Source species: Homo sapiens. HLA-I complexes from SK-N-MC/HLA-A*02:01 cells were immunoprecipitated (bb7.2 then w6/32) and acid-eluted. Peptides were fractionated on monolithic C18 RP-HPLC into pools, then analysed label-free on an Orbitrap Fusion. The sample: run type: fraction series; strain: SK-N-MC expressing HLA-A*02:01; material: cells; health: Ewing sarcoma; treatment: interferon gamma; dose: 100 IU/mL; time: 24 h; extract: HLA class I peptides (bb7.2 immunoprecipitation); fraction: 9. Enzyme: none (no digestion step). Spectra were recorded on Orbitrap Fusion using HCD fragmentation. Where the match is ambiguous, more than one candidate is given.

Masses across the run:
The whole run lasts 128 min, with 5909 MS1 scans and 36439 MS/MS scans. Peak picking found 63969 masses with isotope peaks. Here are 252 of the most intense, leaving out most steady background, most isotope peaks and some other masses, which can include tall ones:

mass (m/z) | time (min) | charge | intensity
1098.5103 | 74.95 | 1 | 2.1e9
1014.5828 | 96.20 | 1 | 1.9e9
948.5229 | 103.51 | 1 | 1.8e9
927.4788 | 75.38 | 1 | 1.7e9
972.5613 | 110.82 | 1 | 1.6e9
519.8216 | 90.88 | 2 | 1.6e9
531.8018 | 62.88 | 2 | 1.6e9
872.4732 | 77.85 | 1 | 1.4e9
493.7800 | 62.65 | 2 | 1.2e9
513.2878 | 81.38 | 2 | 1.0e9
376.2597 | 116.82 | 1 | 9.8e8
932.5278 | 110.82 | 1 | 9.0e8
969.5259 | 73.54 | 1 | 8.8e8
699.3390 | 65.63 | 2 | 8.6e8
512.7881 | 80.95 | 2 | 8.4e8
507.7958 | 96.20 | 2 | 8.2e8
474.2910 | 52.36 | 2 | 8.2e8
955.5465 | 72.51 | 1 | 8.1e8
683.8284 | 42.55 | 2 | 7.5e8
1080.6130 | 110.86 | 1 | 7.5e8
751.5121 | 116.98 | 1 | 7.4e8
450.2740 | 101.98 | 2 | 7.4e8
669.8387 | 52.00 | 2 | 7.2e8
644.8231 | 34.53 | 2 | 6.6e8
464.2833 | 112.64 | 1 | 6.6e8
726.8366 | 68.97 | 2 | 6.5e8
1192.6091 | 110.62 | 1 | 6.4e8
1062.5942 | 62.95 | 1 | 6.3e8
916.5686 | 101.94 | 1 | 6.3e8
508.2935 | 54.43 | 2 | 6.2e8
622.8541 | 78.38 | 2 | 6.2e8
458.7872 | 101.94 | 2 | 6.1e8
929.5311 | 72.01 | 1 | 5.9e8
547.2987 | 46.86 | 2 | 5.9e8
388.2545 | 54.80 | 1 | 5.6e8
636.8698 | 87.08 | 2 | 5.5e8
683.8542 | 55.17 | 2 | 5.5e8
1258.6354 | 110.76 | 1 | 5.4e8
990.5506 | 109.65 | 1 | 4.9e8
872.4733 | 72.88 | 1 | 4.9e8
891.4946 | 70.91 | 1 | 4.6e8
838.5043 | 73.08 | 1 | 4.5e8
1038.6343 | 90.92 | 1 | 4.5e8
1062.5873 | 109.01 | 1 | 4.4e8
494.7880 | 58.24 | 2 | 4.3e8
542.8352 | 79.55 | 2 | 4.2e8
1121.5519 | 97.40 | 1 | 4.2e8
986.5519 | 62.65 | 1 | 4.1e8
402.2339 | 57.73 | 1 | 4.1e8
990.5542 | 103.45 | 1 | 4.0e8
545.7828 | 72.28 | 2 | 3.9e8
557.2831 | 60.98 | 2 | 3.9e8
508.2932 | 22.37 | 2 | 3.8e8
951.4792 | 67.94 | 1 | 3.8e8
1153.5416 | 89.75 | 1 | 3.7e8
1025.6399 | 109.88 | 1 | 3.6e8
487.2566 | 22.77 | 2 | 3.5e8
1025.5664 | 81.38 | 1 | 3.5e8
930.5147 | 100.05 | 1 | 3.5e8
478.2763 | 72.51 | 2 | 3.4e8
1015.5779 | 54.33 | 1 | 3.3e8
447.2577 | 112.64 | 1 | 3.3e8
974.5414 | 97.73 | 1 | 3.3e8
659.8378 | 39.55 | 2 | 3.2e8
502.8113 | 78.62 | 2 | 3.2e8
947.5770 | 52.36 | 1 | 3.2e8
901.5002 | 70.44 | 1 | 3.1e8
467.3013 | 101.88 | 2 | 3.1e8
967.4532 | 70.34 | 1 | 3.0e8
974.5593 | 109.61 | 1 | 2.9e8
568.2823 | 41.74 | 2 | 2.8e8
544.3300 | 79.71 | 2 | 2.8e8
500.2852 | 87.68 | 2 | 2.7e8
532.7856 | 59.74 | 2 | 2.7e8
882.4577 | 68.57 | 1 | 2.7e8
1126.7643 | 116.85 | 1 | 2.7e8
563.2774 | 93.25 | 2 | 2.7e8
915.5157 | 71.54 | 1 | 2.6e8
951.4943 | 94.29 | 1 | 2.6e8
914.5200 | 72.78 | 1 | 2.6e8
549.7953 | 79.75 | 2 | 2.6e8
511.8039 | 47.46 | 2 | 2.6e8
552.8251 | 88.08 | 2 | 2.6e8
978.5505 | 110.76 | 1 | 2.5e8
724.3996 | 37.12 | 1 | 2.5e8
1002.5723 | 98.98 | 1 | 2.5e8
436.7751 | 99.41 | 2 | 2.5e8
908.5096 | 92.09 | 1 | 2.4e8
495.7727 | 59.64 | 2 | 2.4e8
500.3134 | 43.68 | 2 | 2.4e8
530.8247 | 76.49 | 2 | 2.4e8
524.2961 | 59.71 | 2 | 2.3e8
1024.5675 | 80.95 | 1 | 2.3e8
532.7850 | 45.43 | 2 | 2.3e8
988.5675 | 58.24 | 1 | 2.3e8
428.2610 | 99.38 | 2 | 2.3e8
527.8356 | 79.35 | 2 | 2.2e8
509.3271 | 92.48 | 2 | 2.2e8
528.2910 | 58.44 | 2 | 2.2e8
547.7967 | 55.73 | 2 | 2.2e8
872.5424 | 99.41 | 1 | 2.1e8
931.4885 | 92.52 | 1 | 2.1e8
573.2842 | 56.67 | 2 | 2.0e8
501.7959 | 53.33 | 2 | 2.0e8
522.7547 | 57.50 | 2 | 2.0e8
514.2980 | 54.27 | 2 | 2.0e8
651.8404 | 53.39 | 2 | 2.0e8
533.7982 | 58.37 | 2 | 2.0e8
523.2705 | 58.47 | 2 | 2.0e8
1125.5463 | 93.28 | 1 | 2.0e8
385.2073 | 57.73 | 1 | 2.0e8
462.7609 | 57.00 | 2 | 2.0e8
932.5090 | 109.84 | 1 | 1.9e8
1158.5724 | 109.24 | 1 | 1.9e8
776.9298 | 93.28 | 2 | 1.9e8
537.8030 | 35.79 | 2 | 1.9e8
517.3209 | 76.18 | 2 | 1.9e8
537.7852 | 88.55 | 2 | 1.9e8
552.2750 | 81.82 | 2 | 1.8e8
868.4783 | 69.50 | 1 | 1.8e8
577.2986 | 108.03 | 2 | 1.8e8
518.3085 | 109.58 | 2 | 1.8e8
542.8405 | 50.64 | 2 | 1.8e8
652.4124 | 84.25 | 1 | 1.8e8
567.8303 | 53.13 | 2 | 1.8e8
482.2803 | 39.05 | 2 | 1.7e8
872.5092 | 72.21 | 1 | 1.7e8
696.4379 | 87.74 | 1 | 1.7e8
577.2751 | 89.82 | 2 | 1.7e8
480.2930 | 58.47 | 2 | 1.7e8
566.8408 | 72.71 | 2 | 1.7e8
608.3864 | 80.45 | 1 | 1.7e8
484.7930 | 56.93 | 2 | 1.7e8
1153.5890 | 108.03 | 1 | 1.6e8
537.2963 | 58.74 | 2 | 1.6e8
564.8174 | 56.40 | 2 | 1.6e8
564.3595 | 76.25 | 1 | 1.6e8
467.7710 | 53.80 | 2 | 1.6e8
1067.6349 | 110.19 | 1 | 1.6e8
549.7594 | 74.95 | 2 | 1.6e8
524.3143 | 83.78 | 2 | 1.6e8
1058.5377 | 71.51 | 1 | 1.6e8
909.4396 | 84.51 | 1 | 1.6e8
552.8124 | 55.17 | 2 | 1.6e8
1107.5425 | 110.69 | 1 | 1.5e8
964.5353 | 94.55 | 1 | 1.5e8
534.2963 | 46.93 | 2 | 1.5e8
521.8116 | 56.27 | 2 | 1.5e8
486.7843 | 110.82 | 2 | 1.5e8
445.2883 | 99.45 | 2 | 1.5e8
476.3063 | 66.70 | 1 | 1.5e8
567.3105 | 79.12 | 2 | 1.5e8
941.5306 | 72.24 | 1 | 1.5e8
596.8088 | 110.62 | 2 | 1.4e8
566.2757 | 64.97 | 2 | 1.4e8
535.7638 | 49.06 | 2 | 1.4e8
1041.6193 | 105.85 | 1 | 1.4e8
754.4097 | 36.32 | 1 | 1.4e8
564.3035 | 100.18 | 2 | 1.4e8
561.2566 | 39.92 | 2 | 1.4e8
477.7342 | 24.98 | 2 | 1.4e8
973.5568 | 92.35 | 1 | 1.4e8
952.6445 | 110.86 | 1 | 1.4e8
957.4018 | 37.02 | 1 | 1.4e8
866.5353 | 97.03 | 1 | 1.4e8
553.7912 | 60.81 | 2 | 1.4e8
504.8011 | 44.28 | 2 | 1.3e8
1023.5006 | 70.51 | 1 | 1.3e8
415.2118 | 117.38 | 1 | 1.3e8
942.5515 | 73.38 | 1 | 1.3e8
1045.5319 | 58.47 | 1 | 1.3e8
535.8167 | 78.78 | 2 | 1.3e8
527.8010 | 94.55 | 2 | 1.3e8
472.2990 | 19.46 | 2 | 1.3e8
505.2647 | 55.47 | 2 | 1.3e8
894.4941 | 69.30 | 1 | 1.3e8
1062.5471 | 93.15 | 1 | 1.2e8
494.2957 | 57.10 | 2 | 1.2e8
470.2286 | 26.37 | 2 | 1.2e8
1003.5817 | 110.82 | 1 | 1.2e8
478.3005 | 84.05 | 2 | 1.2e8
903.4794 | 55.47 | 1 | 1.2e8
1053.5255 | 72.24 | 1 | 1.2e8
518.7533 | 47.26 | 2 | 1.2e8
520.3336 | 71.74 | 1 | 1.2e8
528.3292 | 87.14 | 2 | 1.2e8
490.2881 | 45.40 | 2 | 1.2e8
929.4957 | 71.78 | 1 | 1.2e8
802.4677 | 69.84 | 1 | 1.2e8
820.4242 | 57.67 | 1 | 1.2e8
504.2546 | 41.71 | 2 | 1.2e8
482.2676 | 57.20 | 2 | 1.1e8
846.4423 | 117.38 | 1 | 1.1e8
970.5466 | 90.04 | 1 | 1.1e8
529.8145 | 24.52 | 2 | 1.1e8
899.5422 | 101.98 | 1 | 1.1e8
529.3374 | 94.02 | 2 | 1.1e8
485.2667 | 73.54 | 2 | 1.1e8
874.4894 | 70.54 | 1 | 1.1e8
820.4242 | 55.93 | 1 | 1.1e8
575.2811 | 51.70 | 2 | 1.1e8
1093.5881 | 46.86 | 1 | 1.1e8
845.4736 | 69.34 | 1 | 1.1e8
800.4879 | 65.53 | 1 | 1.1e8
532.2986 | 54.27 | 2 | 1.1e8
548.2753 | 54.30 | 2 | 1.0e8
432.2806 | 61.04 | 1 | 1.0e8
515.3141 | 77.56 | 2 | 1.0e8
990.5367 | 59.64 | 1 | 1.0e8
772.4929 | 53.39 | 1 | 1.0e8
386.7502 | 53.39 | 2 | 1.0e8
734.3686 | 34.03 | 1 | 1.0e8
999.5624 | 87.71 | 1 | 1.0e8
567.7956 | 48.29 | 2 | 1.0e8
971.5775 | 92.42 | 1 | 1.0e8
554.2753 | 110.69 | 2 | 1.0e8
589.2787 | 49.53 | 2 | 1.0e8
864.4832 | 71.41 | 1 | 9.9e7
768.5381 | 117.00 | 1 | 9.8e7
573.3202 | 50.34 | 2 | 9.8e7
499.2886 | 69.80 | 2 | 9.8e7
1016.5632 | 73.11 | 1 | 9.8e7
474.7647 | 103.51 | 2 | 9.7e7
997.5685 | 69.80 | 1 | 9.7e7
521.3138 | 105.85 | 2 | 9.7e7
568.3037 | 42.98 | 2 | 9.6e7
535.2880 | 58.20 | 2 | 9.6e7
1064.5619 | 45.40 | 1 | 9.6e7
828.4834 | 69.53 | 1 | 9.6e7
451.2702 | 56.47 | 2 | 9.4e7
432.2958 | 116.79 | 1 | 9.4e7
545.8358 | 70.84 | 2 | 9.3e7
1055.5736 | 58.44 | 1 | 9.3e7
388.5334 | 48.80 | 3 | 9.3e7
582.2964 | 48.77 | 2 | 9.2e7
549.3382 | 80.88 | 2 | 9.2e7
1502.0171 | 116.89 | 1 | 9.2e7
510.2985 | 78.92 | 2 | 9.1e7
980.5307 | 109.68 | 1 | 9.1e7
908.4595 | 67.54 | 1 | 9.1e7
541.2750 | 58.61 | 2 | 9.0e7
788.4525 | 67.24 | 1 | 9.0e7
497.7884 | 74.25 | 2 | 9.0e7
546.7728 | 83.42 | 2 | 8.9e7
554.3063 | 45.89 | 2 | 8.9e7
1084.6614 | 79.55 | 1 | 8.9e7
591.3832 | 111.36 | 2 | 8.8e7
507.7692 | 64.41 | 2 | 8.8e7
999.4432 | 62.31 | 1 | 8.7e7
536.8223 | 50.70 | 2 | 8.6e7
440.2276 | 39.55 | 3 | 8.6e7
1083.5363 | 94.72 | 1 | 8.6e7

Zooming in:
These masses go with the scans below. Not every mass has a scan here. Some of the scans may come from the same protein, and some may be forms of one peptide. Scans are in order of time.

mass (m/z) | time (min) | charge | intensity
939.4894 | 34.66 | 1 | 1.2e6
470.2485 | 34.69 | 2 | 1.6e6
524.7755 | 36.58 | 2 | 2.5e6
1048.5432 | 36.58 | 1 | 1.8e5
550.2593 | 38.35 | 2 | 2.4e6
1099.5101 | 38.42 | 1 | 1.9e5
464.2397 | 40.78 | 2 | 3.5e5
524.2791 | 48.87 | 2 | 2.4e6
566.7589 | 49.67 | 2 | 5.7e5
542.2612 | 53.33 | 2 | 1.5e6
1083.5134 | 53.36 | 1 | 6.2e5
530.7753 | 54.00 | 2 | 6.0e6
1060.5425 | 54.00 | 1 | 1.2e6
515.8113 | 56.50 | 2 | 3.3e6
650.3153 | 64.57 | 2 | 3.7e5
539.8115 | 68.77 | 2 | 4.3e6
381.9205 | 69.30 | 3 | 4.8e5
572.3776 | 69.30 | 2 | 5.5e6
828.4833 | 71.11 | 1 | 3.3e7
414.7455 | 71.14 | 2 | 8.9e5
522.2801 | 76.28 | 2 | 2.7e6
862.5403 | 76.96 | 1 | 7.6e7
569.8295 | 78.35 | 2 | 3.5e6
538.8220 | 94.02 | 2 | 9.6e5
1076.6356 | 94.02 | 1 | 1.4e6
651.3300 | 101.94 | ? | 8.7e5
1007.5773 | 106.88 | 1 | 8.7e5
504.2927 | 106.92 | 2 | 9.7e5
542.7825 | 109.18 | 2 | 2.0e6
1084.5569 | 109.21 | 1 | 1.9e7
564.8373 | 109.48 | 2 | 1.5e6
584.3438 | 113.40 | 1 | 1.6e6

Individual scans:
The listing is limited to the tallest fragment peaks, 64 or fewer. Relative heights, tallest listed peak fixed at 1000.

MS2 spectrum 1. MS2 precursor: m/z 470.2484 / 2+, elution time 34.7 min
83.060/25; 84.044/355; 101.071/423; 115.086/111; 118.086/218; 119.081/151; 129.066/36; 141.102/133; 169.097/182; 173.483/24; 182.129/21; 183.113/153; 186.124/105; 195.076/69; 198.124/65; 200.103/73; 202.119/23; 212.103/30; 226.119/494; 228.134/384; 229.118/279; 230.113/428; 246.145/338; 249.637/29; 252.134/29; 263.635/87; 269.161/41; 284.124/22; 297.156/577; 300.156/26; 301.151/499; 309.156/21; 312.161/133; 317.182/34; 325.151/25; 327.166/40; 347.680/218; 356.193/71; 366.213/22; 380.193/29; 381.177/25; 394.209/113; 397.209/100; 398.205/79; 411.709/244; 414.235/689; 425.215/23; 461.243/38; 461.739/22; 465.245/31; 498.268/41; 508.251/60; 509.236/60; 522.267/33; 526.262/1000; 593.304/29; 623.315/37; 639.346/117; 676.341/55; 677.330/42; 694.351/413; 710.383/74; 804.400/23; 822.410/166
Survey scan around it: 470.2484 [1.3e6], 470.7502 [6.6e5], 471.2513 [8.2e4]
Rank 1: TQAPQPAQV
Est. probability: 0.98
From: E1A-binding protein p400 (EP400, Q96L91)
Marked peaks: 118.086 is y1, 246.145 is y2, 317.182 is y3, 414.235 is y4, 639.346 is y6, 710.383 is y7, 230.113 is b2, 301.151 is b3, 398.205 is b4, 526.262 is b5, 623.315 is b6, 694.351 is b7, 822.410 is b8, 228.134 is y2-H2O, 229.118 is y2-NH3, 300.156 is y3-NH3, 397.209 is y4-NH3, 212.103 is b2-H2O, 284.124 is b3-NH3, 380.193 is b4-H2O, 381.177 is b4-NH3, 508.251 is b5-H2O, 509.236 is b5-NH3, 676.341 is b7-H2O, 677.330 is b7-NH3, 804.400 is b8-H2O, 202.119 is a2, 498.268 is a5, 461.243 is prec-H2O^2+, 461.739 is prec-NH3^2+, 141.102 is AP-CO internal, 169.097 is AP internal, 198.124 is PQ-CO internal, 200.103 is QA internal, 226.119 is PQ internal, 297.156 is QAP internal, 394.209 is APQP internal, 425.215 is QAPQ internal, 522.267 is PQPAQ internal, 84.044 is imm Q-NH3, 101.071 is imm Q

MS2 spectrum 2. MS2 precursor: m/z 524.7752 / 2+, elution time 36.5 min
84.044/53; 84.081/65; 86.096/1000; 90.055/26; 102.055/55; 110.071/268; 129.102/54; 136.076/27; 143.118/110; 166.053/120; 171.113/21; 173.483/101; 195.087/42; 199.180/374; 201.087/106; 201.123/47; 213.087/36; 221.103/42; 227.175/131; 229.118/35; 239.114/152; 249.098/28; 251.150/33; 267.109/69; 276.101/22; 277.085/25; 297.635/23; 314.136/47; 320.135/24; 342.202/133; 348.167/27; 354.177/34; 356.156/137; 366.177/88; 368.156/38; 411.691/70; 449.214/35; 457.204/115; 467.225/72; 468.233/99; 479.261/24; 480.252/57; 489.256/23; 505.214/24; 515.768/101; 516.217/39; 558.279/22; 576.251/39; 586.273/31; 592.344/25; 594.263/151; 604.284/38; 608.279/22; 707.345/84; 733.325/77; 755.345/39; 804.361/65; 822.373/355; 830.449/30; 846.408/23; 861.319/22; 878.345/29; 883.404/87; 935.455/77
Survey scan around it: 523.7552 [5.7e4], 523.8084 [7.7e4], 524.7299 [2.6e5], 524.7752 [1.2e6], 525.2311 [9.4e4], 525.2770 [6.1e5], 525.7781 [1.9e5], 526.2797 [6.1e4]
Rank 1: LLDIHTHEA
Est. probability: 0.99
From: Integrator complex subunit 8 (INTS8, Q75QN2)
Marked peaks: 90.055 is y1, 356.156 is y3, 457.204 is y4, 594.263 is y5, 297.635 is y5^2+, 707.345 is y6, 354.177 is y6^2+, 822.373 is y7, 411.691 is y7^2+, 935.455 is y8, 468.233 is y8^2+, 227.175 is b2, 342.202 is b3, 592.344 is b5, 830.449 is b7, 480.252 is b8^2+, 201.087 is y2-H2O, 576.251 is y5-H2O, 804.361 is y7-H2O, 199.180 is a2, 515.768 is prec-H2O^2+, 201.123 is LD-CO internal, 221.103 is HT-H2O internal, 229.118 is LD internal, 239.114 is HT internal, 249.098 is HE-H2O internal, 251.150 is IH internal, 267.109 is HE internal, 366.177 is DIH internal, 368.156 is THE internal, 467.225 is DIHT internal, 479.261 is LDIH internal, 489.256 is IHTH internal, 505.214 is HTHE internal, 84.044 is imm E-H2O, 86.096 is imm L/I, 102.055 is imm E, 110.071 is imm H
Probable second peptide in the scan: GLGDHQFQM(ox) [z=2] - 166.053 is y1, 171.113 is b2, 608.279 is b6, 755.345 is b7, 878.345 is y7, 883.404 is b8

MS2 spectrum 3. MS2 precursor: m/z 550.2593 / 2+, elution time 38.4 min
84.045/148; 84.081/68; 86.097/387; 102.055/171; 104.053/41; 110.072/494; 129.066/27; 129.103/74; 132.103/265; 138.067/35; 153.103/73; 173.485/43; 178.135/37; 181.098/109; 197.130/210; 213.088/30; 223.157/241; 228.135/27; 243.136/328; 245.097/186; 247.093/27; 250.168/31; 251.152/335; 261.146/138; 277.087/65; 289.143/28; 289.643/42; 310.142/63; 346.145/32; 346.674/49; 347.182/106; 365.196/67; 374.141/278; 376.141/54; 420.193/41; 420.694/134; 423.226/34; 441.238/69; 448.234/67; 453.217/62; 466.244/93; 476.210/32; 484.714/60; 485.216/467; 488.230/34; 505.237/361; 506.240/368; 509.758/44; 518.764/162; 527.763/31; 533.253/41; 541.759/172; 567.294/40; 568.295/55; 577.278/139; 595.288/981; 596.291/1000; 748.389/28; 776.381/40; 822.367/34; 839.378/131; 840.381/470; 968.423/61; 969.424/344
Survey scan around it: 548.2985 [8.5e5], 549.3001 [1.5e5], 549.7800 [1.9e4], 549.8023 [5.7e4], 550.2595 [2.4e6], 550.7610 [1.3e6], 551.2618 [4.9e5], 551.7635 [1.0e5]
Rank 1: HLNTEPM(ox)EI
Est. probability: 0.99
From: Signal transducer and activator of transcription 2 (STAT2, P52630)
Marked peaks: 132.103 is y1, 261.146 is y2, 505.237 is y4, 251.152 is b2, 365.196 is b3, 466.244 is b4, 595.288 is b5, 346.674 is b6^2+, 839.378 is b7, 420.193 is b7^2+, 968.423 is b8, 484.714 is b8^2+, 243.136 is y2-H2O, 441.238 is y4-CH4SO, 347.182 is b3-H2O, 448.234 is b4-H2O, 577.278 is b5-H2O, 289.143 is b5-H2O^2+, 223.157 is a2, 567.294 is a5, 228.135 is LN internal, 245.097 is PM(ox) internal, 277.087 is M(ox)E internal, 374.141 is EPM(ox) internal, 84.045 is imm E-H2O, 86.097 is imm L/I, 102.055 is imm E, 104.053 is imm M, 110.072 is imm H

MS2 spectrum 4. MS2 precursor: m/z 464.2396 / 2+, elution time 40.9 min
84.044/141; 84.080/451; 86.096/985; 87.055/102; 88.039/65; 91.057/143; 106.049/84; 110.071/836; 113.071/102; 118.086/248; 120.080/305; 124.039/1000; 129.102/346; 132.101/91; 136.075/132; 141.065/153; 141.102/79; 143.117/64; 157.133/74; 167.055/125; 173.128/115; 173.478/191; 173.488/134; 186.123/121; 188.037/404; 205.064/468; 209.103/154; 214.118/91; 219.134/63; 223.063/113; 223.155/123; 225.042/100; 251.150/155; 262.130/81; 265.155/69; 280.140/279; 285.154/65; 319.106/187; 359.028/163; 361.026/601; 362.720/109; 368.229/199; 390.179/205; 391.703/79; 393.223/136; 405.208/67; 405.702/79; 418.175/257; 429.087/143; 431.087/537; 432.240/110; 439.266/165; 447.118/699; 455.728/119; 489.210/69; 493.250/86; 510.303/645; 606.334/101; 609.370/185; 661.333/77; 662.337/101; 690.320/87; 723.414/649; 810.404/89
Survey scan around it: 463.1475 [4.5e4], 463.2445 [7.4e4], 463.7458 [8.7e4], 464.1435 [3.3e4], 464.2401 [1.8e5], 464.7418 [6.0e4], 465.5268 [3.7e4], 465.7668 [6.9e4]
Rank 1: GM(ox)NVAAHLV
Est. probability: 0.99
From: U5 small nuclear ribonucleoprotein 200 kDa helicase (SNRNP200, O75643)
Marked peaks: 118.086 is y1, 368.229 is y3, 439.266 is y4, 510.303 is y5, 609.370 is y6, 723.414 is y7, 205.064 is b2, 319.106 is b3, 418.175 is b4, 489.210 is b5, 405.702 is b8^2+, 141.065 is b2-CH4SO, 390.179 is a4, 432.240 is prec-CH4SO^2+, 455.728 is prec-NH3^2+, 280.140 is AAH internal, 285.154 is NVA internal, 393.223 is AAHL internal, 86.096 is imm L/I, 87.055 is imm N, 110.071 is imm H

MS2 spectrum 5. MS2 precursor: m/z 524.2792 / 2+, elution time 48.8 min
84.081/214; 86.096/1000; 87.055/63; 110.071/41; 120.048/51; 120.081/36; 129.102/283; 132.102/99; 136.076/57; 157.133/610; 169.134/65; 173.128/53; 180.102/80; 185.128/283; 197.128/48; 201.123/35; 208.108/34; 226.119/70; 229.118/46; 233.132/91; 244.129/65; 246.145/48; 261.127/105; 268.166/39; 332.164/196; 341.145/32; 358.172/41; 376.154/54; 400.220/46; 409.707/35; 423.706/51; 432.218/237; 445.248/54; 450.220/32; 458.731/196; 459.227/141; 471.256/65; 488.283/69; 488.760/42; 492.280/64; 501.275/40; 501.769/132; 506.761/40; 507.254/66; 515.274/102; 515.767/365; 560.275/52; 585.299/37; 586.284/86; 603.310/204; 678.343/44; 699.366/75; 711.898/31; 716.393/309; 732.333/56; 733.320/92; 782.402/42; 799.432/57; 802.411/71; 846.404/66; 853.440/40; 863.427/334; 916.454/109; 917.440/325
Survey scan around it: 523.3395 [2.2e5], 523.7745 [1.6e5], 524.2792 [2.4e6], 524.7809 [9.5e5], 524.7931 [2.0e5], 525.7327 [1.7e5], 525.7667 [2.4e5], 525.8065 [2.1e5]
Rank 1: ALM(ox)LDKNNL
Est. probability: 0.99
From: U5 small nuclear ribonucleoprotein 200 kDa helicase (SNRNP200, O75643)
Marked peaks: 132.102 is y1, 246.145 is y2, 488.283 is y4, 603.310 is y5, 716.393 is y6, 863.427 is y7, 432.218 is y7^2+, 488.760 is y8^2+, 185.128 is b2, 332.164 is b3, 445.248 is b4, 560.275 is b5, 802.411 is b7, 916.454 is b8, 458.731 is b8^2+, 229.118 is y2-NH3, 471.256 is y4-NH3, 585.299 is y5-H2O, 586.284 is y5-NH3, 699.366 is y6-NH3, 799.432 is y7-CH4SO, 846.404 is y7-NH3, 400.220 is y7-CH4SO^2+, 423.706 is y7-NH3^2+, 268.166 is b3-CH4SO, 450.220 is b8-NH3^2+, 157.133 is a2, 492.280 is prec-CH4SO^2+, 515.274 is prec-H2O^2+, 515.767 is prec-NH3^2+, 233.132 is LM(ox)-CO internal, 244.129 is DK internal, 261.127 is LM(ox) internal, 358.172 is DKN internal, 376.154 is M(ox)LD internal, 84.081 is imm K-NH3, 86.096 is imm L/I, 87.055 is imm N

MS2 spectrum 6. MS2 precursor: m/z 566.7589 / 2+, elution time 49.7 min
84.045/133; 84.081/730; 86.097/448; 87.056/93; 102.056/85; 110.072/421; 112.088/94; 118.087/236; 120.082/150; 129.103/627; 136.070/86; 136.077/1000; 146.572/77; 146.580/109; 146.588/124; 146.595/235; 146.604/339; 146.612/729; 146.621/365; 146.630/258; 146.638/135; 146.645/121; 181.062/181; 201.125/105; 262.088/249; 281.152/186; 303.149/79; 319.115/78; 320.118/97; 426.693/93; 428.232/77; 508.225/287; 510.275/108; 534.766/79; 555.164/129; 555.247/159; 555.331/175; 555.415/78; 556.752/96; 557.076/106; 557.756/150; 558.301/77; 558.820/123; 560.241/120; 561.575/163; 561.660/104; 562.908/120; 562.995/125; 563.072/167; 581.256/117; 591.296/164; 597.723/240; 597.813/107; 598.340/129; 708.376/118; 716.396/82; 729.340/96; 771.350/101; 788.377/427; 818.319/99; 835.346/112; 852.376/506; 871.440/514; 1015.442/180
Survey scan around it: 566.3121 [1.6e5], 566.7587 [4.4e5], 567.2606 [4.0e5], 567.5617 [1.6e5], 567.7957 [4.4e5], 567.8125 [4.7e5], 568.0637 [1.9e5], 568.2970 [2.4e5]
Rank 1: NM(ox)YRVGDYV
Est. probability: 0.99
From: Metastasis-associated protein MTA2 (MTA2, O94776) (or a close relative)
Marked peaks: 118.087 is y1, 281.152 is y2, 708.376 is y6, 871.440 is y7, 262.088 is b2, 581.256 is b4, 852.376 is b7, 426.693 is b7^2+, 1015.442 is b8, 508.225 is b8^2+, 788.377 is b7-CH4SO, 835.346 is b7-NH3, 87.056 is a1, 534.766 is prec-CH4SO^2+, 557.756 is prec-H2O^2+, 428.232 is RVGD internal, 112.088 is imm R-NH3, 136.077 is imm Y

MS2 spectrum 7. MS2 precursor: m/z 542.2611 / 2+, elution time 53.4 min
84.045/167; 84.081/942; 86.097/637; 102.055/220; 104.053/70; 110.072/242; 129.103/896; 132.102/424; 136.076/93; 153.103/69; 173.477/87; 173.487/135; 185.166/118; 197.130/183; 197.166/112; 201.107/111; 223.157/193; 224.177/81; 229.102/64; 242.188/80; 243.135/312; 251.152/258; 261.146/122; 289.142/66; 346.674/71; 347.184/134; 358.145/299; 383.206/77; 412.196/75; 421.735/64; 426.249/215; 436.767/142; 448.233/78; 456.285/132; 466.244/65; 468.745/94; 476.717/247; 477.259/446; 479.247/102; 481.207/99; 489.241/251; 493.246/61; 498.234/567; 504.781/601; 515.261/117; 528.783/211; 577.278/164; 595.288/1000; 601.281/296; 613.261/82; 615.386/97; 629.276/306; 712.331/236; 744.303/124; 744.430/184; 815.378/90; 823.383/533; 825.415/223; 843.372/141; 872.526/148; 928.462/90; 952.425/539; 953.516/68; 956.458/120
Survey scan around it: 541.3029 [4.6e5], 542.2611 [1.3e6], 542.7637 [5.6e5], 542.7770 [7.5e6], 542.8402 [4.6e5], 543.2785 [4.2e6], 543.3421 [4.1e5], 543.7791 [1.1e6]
Relative to scan 3, the neutral mass is about 16.00 Da lighter. The peaks in common include that scan's b2, b4, b5, b6^2+, y1 and y2. Moved by the same mass, divided by the ion's charge: scan 3's b7 to 823.383, b7^2+ to 412.196, b8 to 952.425, b8^2+ to 476.717, y4 to 489.241.
Rank 1: HLNTEPMEI
Est. probability: 0.99
From: Signal transducer and activator of transcription 2 (STAT2, P52630)
Marked peaks: 132.102 is y1, 261.146 is y2, 489.241 is y4, 251.152 is b2, 466.244 is b4, 595.288 is b5, 346.674 is b6^2+, 823.383 is b7, 412.196 is b7^2+, 952.425 is b8, 476.717 is b8^2+, 243.135 is y2-H2O, 347.184 is b3-H2O, 448.233 is b4-H2O, 577.278 is b5-H2O, 289.142 is b5-H2O^2+, 223.157 is a2, 358.145 is EPM internal, 84.045 is imm E-H2O, 86.097 is imm L/I, 102.055 is imm E, 104.053 is imm M, 110.072 is imm H

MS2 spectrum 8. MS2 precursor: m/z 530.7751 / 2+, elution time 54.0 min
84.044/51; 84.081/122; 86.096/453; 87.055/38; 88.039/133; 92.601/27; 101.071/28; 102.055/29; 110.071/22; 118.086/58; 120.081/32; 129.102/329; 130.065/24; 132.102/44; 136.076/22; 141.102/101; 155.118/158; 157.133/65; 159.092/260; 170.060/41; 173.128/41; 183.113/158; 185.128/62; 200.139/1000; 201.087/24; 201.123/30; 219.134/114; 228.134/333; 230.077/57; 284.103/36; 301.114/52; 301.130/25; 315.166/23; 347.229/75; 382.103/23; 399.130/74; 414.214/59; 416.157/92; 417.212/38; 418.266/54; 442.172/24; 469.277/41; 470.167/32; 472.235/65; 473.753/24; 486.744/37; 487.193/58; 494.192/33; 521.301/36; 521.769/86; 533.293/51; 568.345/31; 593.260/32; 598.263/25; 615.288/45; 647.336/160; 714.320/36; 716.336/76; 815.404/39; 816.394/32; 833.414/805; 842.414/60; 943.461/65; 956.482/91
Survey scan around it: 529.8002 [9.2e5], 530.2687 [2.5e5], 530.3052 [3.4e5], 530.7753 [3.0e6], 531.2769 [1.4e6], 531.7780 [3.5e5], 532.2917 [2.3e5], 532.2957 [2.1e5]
Rank 1: NIWNDAKTV
Est. probability: 0.99
From: Protein SDA1 homolog (SDAD1, Q9NVU7)
Marked peaks: 118.086 is y1, 219.134 is y2, 347.229 is y3, 418.266 is y4, 533.293 is y5, 647.336 is y6, 833.414 is y7, 417.212 is y7^2+, 473.753 is y8^2+, 228.134 is b2, 414.214 is b3, 714.320 is b6, 842.414 is b7, 943.461 is b8, 472.235 is b8^2+, 201.123 is y2-H2O, 315.166 is y6-H2O^2+, 815.404 is y7-H2O, 816.394 is y7-NH3, 87.055 is a1, 200.139 is a2, 521.769 is prec-H2O^2+, 230.077 is ND internal, 301.114 is NDA internal, 301.130 is WN internal, 416.157 is WND internal, 487.193 is WNDA internal, 84.081 is imm K-NH3, 86.096 is imm L/I, 88.039 is imm D, 159.092 is imm W

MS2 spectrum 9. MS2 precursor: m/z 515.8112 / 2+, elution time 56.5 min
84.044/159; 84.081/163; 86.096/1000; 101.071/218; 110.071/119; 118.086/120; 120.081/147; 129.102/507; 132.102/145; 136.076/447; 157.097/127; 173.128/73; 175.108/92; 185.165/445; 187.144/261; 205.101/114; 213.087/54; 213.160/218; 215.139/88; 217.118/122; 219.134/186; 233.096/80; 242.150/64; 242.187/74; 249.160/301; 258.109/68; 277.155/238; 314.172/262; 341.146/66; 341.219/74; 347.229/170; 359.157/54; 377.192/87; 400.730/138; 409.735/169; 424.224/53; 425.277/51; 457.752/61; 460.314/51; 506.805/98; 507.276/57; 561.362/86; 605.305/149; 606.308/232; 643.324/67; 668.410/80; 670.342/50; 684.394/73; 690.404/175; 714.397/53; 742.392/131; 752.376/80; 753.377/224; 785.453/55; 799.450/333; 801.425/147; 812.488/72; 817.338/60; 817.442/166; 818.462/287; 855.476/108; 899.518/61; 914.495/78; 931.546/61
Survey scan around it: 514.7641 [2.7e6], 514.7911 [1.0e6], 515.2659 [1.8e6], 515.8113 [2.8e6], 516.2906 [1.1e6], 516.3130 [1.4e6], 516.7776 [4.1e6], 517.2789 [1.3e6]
Rank 1: VLQETLKSL
Est. probability: 0.99
From: Paraneoplastic antigen Ma2 (PNMA2, Q9UL42)
Marked peaks: 132.102 is y1, 219.134 is y2, 347.229 is y3, 460.314 is y4, 561.362 is y5, 690.404 is y6, 818.462 is y7, 409.735 is y7^2+, 931.546 is y8, 213.160 is b2, 341.219 is b3, 684.394 is b6, 812.488 is b7, 899.518 is b8, 400.730 is y7-H2O^2+, 185.165 is a2, 506.805 is prec-H2O^2+, 341.146 is QET-H2O internal, 359.157 is QET internal, 84.044 is imm E-H2O, 84.081 is imm K-NH3, 86.096 is imm L/I, 101.071 is imm Q
Probable second peptide in the scan: YLFPGHPPT [z=2] - 217.118 is y2, 277.155 is b2, 314.172 is y3, 424.224 is b3, 605.305 is y6, 752.376 is y7

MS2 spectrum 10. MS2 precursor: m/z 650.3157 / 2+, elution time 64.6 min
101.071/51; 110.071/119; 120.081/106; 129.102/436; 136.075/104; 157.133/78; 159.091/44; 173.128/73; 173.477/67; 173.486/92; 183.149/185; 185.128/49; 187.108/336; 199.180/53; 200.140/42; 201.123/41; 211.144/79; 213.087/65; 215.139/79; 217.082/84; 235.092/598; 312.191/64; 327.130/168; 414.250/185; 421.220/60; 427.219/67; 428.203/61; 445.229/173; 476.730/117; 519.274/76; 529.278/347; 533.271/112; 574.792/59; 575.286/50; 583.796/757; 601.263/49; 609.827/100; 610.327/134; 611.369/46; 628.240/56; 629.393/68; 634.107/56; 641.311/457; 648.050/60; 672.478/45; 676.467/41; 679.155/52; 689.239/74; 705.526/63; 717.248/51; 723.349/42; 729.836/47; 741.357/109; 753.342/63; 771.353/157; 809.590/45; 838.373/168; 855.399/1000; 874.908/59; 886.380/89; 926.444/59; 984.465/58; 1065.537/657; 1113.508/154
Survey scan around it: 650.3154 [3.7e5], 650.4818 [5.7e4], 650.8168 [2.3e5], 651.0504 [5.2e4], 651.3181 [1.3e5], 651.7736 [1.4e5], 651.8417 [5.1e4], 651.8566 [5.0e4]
Rank 1: KVWDPDNPLTD
Est. probability: 0.99
From: Metastasis-associated protein MTA2 (MTA2, O94776)
Marked peaks: 235.092 is y2, 445.229 is y4, 771.353 is y7, 886.380 is y8, 414.250 is b3, 529.278 is b4, 741.357 is b6, 855.399 is b7, 428.203 is b7^2+, 476.730 is b8^2+, 1065.537 is b9, 533.271 is b9^2+, 583.796 is b10^2+, 217.082 is y2-H2O, 427.219 is y4-H2O, 753.342 is y7-H2O, 211.144 is b2-NH3, 723.349 is b6-H2O, 838.373 is b7-NH3, 574.792 is b10-H2O^2+, 575.286 is b10-NH3^2+, 641.311 is prec-H2O^2+, 213.087 is DP internal, 215.139 is LT internal, 312.191 is PLT internal, 327.130 is PDN internal, 159.091 is imm W

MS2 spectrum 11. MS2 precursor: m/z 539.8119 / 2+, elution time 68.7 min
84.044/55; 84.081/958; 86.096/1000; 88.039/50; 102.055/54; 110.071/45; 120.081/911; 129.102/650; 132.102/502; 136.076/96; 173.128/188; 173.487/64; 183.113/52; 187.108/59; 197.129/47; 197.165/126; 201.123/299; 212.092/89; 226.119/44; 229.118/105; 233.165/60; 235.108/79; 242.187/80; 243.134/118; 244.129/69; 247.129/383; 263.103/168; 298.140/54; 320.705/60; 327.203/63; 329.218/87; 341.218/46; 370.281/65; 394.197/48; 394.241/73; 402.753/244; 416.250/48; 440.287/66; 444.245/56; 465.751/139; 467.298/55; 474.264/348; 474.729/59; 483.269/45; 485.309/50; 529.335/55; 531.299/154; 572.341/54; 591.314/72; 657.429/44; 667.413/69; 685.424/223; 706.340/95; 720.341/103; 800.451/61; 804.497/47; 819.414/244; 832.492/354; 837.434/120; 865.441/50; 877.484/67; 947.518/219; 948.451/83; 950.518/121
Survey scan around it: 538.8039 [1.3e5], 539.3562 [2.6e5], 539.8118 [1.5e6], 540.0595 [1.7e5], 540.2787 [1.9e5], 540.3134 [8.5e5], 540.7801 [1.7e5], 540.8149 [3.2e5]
Rank 1: KLKDSLFDL
Est. probability: 0.99
From: PHD finger protein 23 (PHF23, Q9BUL5)
Marked peaks: 132.102 is y1, 247.129 is y2, 394.197 is y3, 837.434 is y7, 950.518 is y8, 242.187 is b2, 370.281 is b3, 485.309 is b4, 572.341 is b5, 685.424 is b6, 832.492 is b7, 947.518 is b8, 474.264 is b8^2+, 229.118 is y2-H2O, 467.298 is b4-H2O, 667.413 is b6-H2O, 465.751 is b8-NH3^2+, 657.429 is a6, 804.497 is a7, 531.299 is prec-NH3^2+, 173.128 is SL-CO internal, 183.113 is SL-H2O internal, 201.123 is SL internal, 235.108 is FD-CO internal, 244.129 is KD internal, 263.103 is FD internal, 444.245 is LKDS internal, 84.081 is imm K-NH3, 86.096 is imm L/I, 88.039 is imm D, 120.081 is imm F

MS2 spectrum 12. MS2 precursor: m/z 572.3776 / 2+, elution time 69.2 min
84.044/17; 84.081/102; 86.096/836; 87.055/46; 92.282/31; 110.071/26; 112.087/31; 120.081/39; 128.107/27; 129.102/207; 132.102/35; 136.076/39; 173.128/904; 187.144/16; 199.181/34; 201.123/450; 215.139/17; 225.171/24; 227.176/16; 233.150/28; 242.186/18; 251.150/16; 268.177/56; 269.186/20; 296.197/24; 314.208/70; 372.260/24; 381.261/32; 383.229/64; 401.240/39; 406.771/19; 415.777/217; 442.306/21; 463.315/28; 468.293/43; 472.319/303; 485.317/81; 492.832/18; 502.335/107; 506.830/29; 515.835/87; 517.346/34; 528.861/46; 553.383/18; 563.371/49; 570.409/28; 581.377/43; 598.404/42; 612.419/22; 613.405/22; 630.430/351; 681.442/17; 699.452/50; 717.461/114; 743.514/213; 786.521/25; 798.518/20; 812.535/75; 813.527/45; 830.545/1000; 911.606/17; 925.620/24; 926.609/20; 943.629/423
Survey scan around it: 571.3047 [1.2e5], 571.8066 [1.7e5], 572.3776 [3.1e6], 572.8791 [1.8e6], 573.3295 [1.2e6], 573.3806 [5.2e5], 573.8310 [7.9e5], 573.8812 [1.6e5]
Rank 1: SLISIKRLTL
Est. probability: 0.99
From: U5 small nuclear ribonucleoprotein 200 kDa helicase (SNRNP200, O75643)
Marked peaks: 132.102 is y1, 233.150 is y2, 502.335 is y4, 630.430 is y5, 743.514 is y6, 372.260 is y6^2+, 830.545 is y7, 415.777 is y7^2+, 943.629 is y8, 472.319 is y8^2+, 528.861 is y9^2+, 201.123 is b2, 314.208 is b3, 401.240 is b4, 798.518 is b7, 911.606 is b8, 506.830 is b9^2+, 215.139 is y2-H2O, 612.419 is y5-H2O, 613.405 is y5-NH3, 812.535 is y7-H2O, 813.527 is y7-NH3, 406.771 is y7-H2O^2+, 925.620 is y8-H2O, 926.609 is y8-NH3, 463.315 is y8-H2O^2+, 296.197 is b3-H2O, 383.229 is b4-H2O, 173.128 is a2, 563.371 is prec-H2O^2+, 199.181 is LI-CO internal, 227.176 is LI internal, 242.186 is IK internal, 485.317 is SIKR internal, 84.081 is imm K-NH3, 86.096 is imm L/I, 112.087 is imm R-NH3

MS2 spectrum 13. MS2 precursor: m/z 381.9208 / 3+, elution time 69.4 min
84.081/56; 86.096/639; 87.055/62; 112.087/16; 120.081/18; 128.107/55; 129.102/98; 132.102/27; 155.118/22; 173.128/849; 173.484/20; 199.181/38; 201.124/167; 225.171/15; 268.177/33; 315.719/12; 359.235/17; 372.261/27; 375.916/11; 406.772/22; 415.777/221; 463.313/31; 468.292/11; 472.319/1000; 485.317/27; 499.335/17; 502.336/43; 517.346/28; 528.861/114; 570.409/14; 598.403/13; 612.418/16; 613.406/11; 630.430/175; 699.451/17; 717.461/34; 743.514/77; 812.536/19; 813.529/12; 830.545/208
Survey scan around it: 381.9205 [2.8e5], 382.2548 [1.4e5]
Same neutral mass as scan 12, at another charge and at about the same time. Shared peaks include that scan's y4, y5, y6, y6^2+, y7, y7^2+, y8^2+ and y9^2+.
Rank 1: SLISIKRLTL
Est. probability: 0.99
From: U5 small nuclear ribonucleoprotein 200 kDa helicase (SNRNP200, O75643)
Marked peaks: 132.102 is y1, 502.336 is y4, 630.430 is y5, 315.719 is y5^2+, 743.514 is y6, 372.261 is y6^2+, 830.545 is y7, 415.777 is y7^2+, 472.319 is y8^2+, 528.861 is y9^2+, 201.124 is b2, 612.418 is y5-H2O, 613.406 is y5-NH3, 812.536 is y7-H2O, 406.772 is y7-H2O^2+, 463.313 is y8-H2O^2+, 173.128 is a2, 375.916 is prec-H2O^3+, 485.317 is SIKR internal, 499.335 is KRLT internal, 84.081 is imm K-NH3, 86.096 is imm L/I, 112.087 is imm R-NH3

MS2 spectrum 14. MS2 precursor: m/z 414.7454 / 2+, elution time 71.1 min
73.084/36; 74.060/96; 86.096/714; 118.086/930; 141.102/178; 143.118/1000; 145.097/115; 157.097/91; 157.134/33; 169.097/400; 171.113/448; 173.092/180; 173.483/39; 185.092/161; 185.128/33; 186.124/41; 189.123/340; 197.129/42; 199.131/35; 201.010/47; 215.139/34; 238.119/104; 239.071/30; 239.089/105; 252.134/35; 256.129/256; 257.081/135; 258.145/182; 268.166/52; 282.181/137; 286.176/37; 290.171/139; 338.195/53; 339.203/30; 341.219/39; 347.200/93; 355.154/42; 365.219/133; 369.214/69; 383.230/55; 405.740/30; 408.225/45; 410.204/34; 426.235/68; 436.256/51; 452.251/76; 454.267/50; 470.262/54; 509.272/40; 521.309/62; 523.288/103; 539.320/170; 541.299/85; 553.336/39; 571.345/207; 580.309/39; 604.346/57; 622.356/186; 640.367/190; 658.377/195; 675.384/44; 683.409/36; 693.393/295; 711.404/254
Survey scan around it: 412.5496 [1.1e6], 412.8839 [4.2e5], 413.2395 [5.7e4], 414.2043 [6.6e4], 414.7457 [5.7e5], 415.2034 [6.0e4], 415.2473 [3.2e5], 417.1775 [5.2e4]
Rank 1: GLSPALTAV
Est. probability: 0.99
From: Serine/threonine-protein kinase mTOR (MTOR, P42345)
Marked peaks: 118.086 is y1, 189.123 is y2, 290.171 is y3, 571.345 is y6, 658.377 is y7, 171.113 is b2, 258.145 is b3, 426.235 is b5, 539.320 is b6, 640.367 is b7, 711.404 is b8, 553.336 is y6-H2O, 408.225 is b5-H2O, 521.309 is b6-H2O, 622.356 is b7-H2O, 693.393 is b8-H2O, 143.118 is a2, 683.409 is a8, 405.740 is prec-H2O^2+, 141.102 is PA-CO internal, 145.097 is TA-CO internal, 157.097 is SP-CO internal, 157.134 is AL-CO internal, 169.097 is PA internal, 173.092 is TA internal, 185.092 is SP internal, 185.128 is AL internal, 197.129 is LT-H2O internal, 215.139 is LT internal, 238.119 is SPA-H2O internal, 256.129 is SPA internal, 268.166 is ALT-H2O internal, 282.181 is PAL internal, 286.176 is ALT internal, 369.214 is LSPA internal, 383.230 is PALT internal, 454.267 is PALTA internal, 74.060 is imm T, 86.096 is imm L/I

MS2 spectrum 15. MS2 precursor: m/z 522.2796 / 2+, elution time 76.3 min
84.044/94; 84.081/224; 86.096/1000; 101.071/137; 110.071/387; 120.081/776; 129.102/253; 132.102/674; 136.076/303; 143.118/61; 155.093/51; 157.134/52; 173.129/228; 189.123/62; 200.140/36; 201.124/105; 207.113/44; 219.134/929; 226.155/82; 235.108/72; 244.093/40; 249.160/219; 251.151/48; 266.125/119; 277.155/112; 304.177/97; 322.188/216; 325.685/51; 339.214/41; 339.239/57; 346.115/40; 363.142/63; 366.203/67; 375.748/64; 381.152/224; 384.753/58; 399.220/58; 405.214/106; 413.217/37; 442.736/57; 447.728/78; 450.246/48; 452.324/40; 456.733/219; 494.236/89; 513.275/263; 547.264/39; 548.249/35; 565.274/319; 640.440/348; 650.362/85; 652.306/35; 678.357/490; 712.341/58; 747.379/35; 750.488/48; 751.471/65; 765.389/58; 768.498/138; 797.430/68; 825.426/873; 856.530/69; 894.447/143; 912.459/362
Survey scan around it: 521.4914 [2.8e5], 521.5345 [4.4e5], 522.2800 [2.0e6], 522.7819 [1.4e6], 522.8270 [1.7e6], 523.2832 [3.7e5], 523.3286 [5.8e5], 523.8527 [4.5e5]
Rank 1: ALHQDLFSL
Est. probability: 0.95
From: Serine/threonine-protein kinase mTOR (MTOR, P42345)
Marked peaks: 132.102 is y1, 219.134 is y2, 366.203 is y3, 322.188 is b3, 450.246 is b4, 565.274 is b5, 678.357 is b6, 825.426 is b7, 413.217 is b7^2+, 912.459 is b8, 456.733 is b8^2+, 201.124 is y2-H2O, 304.177 is b3-H2O, 547.264 is b5-H2O, 548.249 is b5-NH3, 894.447 is b8-H2O, 447.728 is b8-H2O^2+, 157.134 is a2, 650.362 is a6, 797.430 is a7, 513.275 is prec-H2O^2+, 207.113 is FS-CO internal, 235.108 is FS internal, 244.093 is QD internal, 251.151 is LH internal, 266.125 is HQ internal, 381.152 is HQD internal, 494.236 is LHQD internal, 84.044 is imm Q-NH3, 86.096 is imm L/I, 101.071 is imm Q, 110.071 is imm H, 120.081 is imm F
Probable second peptide in the scan: YLQPKLLGI [z=2] - 189.123 is y2, 277.155 is b2, 405.214 is b3, 640.440 is y6, 768.498 is y7, 856.530 is b7

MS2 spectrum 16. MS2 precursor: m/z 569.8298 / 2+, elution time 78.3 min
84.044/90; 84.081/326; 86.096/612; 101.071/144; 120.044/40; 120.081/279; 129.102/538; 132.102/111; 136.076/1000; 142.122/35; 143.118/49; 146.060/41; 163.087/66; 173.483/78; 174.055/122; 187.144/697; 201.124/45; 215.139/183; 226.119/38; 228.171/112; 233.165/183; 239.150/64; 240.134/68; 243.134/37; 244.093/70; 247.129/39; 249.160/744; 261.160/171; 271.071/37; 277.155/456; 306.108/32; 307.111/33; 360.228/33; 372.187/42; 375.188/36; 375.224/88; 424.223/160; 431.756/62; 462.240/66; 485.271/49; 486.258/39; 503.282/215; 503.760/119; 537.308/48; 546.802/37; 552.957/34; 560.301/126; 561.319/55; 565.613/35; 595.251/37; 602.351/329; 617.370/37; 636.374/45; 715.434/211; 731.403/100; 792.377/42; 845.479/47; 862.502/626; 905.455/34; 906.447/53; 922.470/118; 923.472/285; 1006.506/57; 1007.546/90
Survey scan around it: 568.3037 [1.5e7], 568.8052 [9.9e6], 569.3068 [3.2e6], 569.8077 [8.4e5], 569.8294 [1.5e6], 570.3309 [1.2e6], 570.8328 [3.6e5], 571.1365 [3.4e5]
Rank 1: YLFIVKNEL
Est. probability: 0.99
From: Sodium-coupled neutral amino acid symporter 1 (SLC38A1, Q9H2H9)
Marked peaks: 132.102 is y1, 375.188 is y3, 503.282 is y4, 602.351 is y5, 715.434 is y6, 862.502 is y7, 431.756 is y7^2+, 277.155 is b2, 424.223 is b3, 537.308 is b4, 636.374 is b5, 243.134 is y2-H2O, 485.271 is y4-H2O, 486.258 is y4-NH3, 845.479 is y7-NH3, 249.160 is a2, 561.319 is prec-NH3^2+, 228.171 is VK internal, 233.165 is LF-CO internal, 244.093 is NE internal, 261.160 is LF internal, 360.228 is FIV internal, 372.187 is KNE internal, 84.044 is imm E-H2O, 84.081 is imm K-NH3, 86.096 is imm L/I, 120.081 is imm F, 136.076 is imm Y

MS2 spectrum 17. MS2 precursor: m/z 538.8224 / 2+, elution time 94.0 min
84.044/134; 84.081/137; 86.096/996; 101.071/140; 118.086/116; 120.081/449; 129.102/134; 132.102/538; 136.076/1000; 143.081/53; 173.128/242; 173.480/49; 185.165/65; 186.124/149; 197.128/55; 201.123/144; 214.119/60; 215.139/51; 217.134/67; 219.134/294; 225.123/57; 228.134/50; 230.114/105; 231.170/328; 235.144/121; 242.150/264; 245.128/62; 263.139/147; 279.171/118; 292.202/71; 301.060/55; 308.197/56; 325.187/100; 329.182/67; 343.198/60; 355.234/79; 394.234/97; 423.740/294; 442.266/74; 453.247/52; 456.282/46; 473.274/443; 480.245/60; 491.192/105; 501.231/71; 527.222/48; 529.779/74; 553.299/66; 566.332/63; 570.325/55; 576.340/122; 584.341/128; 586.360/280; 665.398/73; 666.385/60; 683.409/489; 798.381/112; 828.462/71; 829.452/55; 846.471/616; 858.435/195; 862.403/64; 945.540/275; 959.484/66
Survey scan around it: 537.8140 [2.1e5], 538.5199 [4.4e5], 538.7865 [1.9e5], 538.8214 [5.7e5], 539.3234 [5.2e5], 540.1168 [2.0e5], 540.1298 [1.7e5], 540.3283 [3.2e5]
Rank 1: TILQVQYVL
Est. probability: 0.90
From: Caprin-2 (CAPRIN2, Q6IMN6)
Marked peaks: 132.102 is y1, 231.170 is y2, 394.234 is y3, 215.139 is b2, 456.282 is b4, 683.409 is b6, 846.471 is b7, 945.540 is b8, 197.128 is b2-H2O, 665.398 is b6-H2O, 666.385 is b6-NH3, 828.462 is b7-H2O, 829.452 is b7-NH3, 228.134 is QV internal, 235.144 is YV-CO internal, 242.150 is LQ internal, 263.139 is YV internal, 355.234 is ILQ internal, 84.044 is imm Q-NH3, 86.096 is imm L/I, 101.071 is imm Q, 136.076 is imm Y

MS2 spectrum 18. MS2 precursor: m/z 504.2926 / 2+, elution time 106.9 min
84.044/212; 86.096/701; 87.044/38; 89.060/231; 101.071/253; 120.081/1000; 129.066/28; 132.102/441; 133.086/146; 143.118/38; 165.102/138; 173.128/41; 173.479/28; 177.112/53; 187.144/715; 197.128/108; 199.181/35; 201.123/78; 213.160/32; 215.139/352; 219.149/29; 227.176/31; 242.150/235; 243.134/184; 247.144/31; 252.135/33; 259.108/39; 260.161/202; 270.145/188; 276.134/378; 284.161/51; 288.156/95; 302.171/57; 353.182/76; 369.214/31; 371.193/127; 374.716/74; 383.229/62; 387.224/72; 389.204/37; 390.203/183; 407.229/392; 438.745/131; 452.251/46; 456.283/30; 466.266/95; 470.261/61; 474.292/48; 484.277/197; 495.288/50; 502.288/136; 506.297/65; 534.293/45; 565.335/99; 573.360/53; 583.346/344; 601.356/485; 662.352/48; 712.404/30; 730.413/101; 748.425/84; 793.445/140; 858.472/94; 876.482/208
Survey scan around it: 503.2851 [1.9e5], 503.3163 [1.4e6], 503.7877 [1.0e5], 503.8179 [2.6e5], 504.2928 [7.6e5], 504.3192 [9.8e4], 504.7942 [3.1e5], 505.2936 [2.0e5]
Rank 1: TLSSLVFQL
Est. probability: 0.99
From: Serine/threonine-protein kinase mTOR (MTOR, P42345)
Marked peaks: 132.102 is y1, 260.161 is y2, 407.229 is y3, 506.297 is y4, 793.445 is y7, 215.139 is b2, 302.171 is b3, 389.204 is b4, 502.288 is b5, 601.356 is b6, 748.425 is b7, 876.482 is b8, 242.150 is y2-H2O, 243.134 is y2-NH3, 390.203 is y3-NH3, 197.128 is b2-H2O, 284.161 is b3-H2O, 371.193 is b4-H2O, 484.277 is b5-H2O, 583.346 is b6-H2O, 730.413 is b7-H2O, 858.472 is b8-H2O, 187.144 is a2, 474.292 is a5, 573.360 is a6, 495.288 is prec-H2O^2+, 173.128 is LS-CO internal, 201.123 is LS internal, 213.160 is LV internal, 219.149 is VF-CO internal, 247.144 is VF internal, 270.145 is LSS-H2O internal, 276.134 is FQ internal, 288.156 is LSS internal, 387.224 is SSLV internal, 84.044 is imm Q-NH3, 86.096 is imm L/I, 101.071 is imm Q, 120.081 is imm F

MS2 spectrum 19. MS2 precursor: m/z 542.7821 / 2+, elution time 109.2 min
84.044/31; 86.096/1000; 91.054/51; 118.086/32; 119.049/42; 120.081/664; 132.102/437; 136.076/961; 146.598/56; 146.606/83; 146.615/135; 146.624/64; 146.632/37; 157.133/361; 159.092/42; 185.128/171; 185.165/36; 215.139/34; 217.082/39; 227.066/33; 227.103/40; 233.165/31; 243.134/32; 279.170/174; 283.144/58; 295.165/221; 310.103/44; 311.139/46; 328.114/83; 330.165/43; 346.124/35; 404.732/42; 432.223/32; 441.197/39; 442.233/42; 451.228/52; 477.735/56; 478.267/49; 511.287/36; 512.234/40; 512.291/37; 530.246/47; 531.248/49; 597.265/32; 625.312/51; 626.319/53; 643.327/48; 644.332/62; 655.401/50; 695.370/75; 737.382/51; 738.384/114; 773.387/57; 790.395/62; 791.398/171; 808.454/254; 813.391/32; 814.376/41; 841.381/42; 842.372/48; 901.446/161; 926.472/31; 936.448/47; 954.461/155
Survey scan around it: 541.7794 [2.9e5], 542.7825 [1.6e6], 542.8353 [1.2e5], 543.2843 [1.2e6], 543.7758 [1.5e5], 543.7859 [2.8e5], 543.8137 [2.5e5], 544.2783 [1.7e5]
Rank 1: AIEDTIFYL
Est. probability: 0.99
From: Tumor susceptibility gene 101 protein (TSG101, Q99816)
Marked peaks: 132.102 is y1, 295.165 is y2, 442.233 is y3, 185.128 is b2, 530.246 is b5, 643.327 is b6, 790.395 is b7, 512.234 is b5-H2O, 157.133 is a2, 215.139 is TI internal, 217.082 is DT internal, 243.134 is IE internal, 283.144 is FY-CO internal, 311.139 is FY internal, 328.114 is EDT-H2O internal, 330.165 is DTI internal, 346.124 is EDT internal, 84.044 is imm E-H2O, 86.096 is imm L/I, 120.081 is imm F, 136.076 is imm Y

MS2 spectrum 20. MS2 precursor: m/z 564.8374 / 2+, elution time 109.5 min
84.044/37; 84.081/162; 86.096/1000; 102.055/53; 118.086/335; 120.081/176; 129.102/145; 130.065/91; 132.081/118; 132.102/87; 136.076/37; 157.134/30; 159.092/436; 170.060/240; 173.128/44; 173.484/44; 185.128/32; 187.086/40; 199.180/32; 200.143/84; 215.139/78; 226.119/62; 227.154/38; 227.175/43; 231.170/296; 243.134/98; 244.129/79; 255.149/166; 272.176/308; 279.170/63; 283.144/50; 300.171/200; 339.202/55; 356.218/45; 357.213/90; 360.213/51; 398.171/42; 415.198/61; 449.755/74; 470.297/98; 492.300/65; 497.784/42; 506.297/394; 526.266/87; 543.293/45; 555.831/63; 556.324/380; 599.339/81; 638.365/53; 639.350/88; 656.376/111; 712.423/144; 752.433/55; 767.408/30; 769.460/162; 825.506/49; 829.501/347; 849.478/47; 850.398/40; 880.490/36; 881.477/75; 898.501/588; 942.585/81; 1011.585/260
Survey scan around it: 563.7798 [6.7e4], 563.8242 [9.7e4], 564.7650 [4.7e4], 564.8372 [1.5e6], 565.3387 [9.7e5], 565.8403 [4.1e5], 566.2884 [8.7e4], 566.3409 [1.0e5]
Rank 1: WLDKILELV
Est. probability: 0.99
From: Signal transducer and activator of transcription 2 (STAT2, P52630)
Marked peaks: 118.086 is y1, 231.170 is y2, 360.213 is y3, 829.501 is y7, 942.585 is y8, 300.171 is b2, 415.198 is b3, 543.293 is b4, 656.376 is b5, 769.460 is b6, 898.501 is b7, 449.755 is b7^2+, 1011.585 is b8, 506.297 is b8^2+, 526.266 is b4-NH3, 638.365 is b5-H2O, 639.350 is b5-NH3, 752.433 is b6-NH3, 880.490 is b7-H2O, 881.477 is b7-NH3, 497.784 is b8-NH3^2+, 272.176 is a2, 555.831 is prec-H2O^2+, 556.324 is prec-NH3^2+, 199.180 is IL-CO internal, 215.139 is LE-CO internal, 227.175 is IL internal, 243.134 is LE internal, 244.129 is DK internal, 356.218 is ILE internal, 357.213 is LDK internal, 470.297 is LDKI internal, 84.044 is imm E-H2O, 84.081 is imm K-NH3, 86.096 is imm L/I, 102.055 is imm E, 159.092 is imm W

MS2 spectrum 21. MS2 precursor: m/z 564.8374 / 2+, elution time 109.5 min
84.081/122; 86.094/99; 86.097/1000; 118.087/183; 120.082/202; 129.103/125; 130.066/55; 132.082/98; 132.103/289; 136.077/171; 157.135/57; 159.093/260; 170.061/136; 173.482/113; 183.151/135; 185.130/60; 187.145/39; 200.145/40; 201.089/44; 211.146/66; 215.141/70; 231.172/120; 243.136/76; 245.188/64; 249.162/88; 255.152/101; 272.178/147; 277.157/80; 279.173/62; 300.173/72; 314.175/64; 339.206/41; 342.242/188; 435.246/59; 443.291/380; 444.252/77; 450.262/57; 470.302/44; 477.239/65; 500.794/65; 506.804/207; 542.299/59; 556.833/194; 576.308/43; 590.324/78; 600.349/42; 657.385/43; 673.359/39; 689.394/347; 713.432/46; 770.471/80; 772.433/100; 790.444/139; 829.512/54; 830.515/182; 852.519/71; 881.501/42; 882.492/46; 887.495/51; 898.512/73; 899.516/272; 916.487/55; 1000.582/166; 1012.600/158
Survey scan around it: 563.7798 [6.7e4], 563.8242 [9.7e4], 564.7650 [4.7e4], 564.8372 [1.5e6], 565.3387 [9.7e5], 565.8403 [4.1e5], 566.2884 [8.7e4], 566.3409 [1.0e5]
Same precursor as scan 20 and at about the same time. Shared peaks include that scan's b2, b7, y1, y2 and y7.
Rank 1: WLDKILELV
Est. probability: 0.80
From: Signal transducer and activator of transcription 2 (STAT2, P52630), if the peptide is right
Marked peaks: 118.087 is y1, 231.172 is y2, 829.512 is y7, 300.173 is b2, 898.512 is b7, 272.178 is a2, 470.302 is LDKI internal, 84.081 is imm K-NH3, 86.097 is imm L/I, 159.093 is imm W

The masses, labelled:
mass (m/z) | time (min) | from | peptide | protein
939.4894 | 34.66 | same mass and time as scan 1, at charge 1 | TQAPQPAQV | EP400
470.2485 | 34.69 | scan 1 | TQAPQPAQV | EP400
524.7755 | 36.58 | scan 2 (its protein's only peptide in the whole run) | LLDIHTHEA | INTS8 (rests on one peptide)
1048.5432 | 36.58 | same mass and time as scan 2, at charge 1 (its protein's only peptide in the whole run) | LLDIHTHEA | INTS8 (rests on one peptide)
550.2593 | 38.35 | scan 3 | HLNTEPM(ox)EI | STAT2
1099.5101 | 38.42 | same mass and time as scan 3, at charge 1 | HLNTEPM(ox)EI | STAT2
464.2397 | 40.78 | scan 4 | GM(ox)NVAAHLV | SNRNP200
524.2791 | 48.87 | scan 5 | ALM(ox)LDKNNL | SNRNP200
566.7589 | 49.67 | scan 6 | NM(ox)YRVGDYV | MTA2 (or a close relative)
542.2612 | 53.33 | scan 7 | HLNTEPMEI | STAT2
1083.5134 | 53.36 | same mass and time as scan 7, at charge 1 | HLNTEPMEI | STAT2
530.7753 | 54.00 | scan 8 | NIWNDAKTV | SDAD1
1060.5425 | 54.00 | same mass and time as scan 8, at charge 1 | NIWNDAKTV | SDAD1
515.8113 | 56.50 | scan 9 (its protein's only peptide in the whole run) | VLQETLKSL | PNMA2 (rests on one peptide)
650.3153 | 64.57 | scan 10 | KVWDPDNPLTD | MTA2
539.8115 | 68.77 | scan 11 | KLKDSLFDL | PHF23
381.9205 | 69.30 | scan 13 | SLISIKRLTL | SNRNP200
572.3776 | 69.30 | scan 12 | SLISIKRLTL | SNRNP200
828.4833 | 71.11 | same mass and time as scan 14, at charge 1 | GLSPALTAV | MTOR
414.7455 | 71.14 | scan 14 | GLSPALTAV | MTOR
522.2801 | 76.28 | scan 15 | ALHQDLFSL | MTOR
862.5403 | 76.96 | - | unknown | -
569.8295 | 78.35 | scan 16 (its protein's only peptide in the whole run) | YLFIVKNEL | SLC38A1 (rests on one peptide)
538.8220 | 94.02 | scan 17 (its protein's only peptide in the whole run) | TILQVQYVL | CAPRIN2 (rests on one peptide)
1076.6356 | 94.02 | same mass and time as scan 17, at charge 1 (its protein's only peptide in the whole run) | TILQVQYVL | CAPRIN2 (rests on one peptide)
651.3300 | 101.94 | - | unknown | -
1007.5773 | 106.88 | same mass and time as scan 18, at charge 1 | TLSSLVFQL | MTOR
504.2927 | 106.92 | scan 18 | TLSSLVFQL | MTOR
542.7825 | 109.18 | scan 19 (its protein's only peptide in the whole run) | AIEDTIFYL | TSG101 (rests on one peptide)
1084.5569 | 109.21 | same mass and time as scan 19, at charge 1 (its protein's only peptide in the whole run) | AIEDTIFYL | TSG101 (rests on one peptide)
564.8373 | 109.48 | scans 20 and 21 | WLDKILELV | STAT2
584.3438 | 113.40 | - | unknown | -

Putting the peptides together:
- Scans 3, 7 and 20: 2 peptides of Signal transducer and activator of transcription 2 (STAT2, P52630). These scans cover residues 556-564 and 797-805 of its 851 residues. Scan 21 may belong here too.
- Scans 4, 5, 12 and 13: 3 peptides of U5 small nuclear ribonucleoprotein 200 kDa helicase (SNRNP200, O75643). These scans cover residues 961-969, 1653-1661 and 2075-2084 of its 2136 residues.
- Scans 6 and 10: 2 peptides of Metastasis-associated protein MTA2 (MTA2, O94776). These scans cover residues 4-12 and 177-187 of its 668 residues. 1 of the peptides could also come from a close relative.
- Scans 14, 15 and 18: 3 peptides of Serine/threonine-protein kinase mTOR (MTOR, P42345). These scans cover residues 512-520, 1176-1184 and 1551-1559 of its 2549 residues.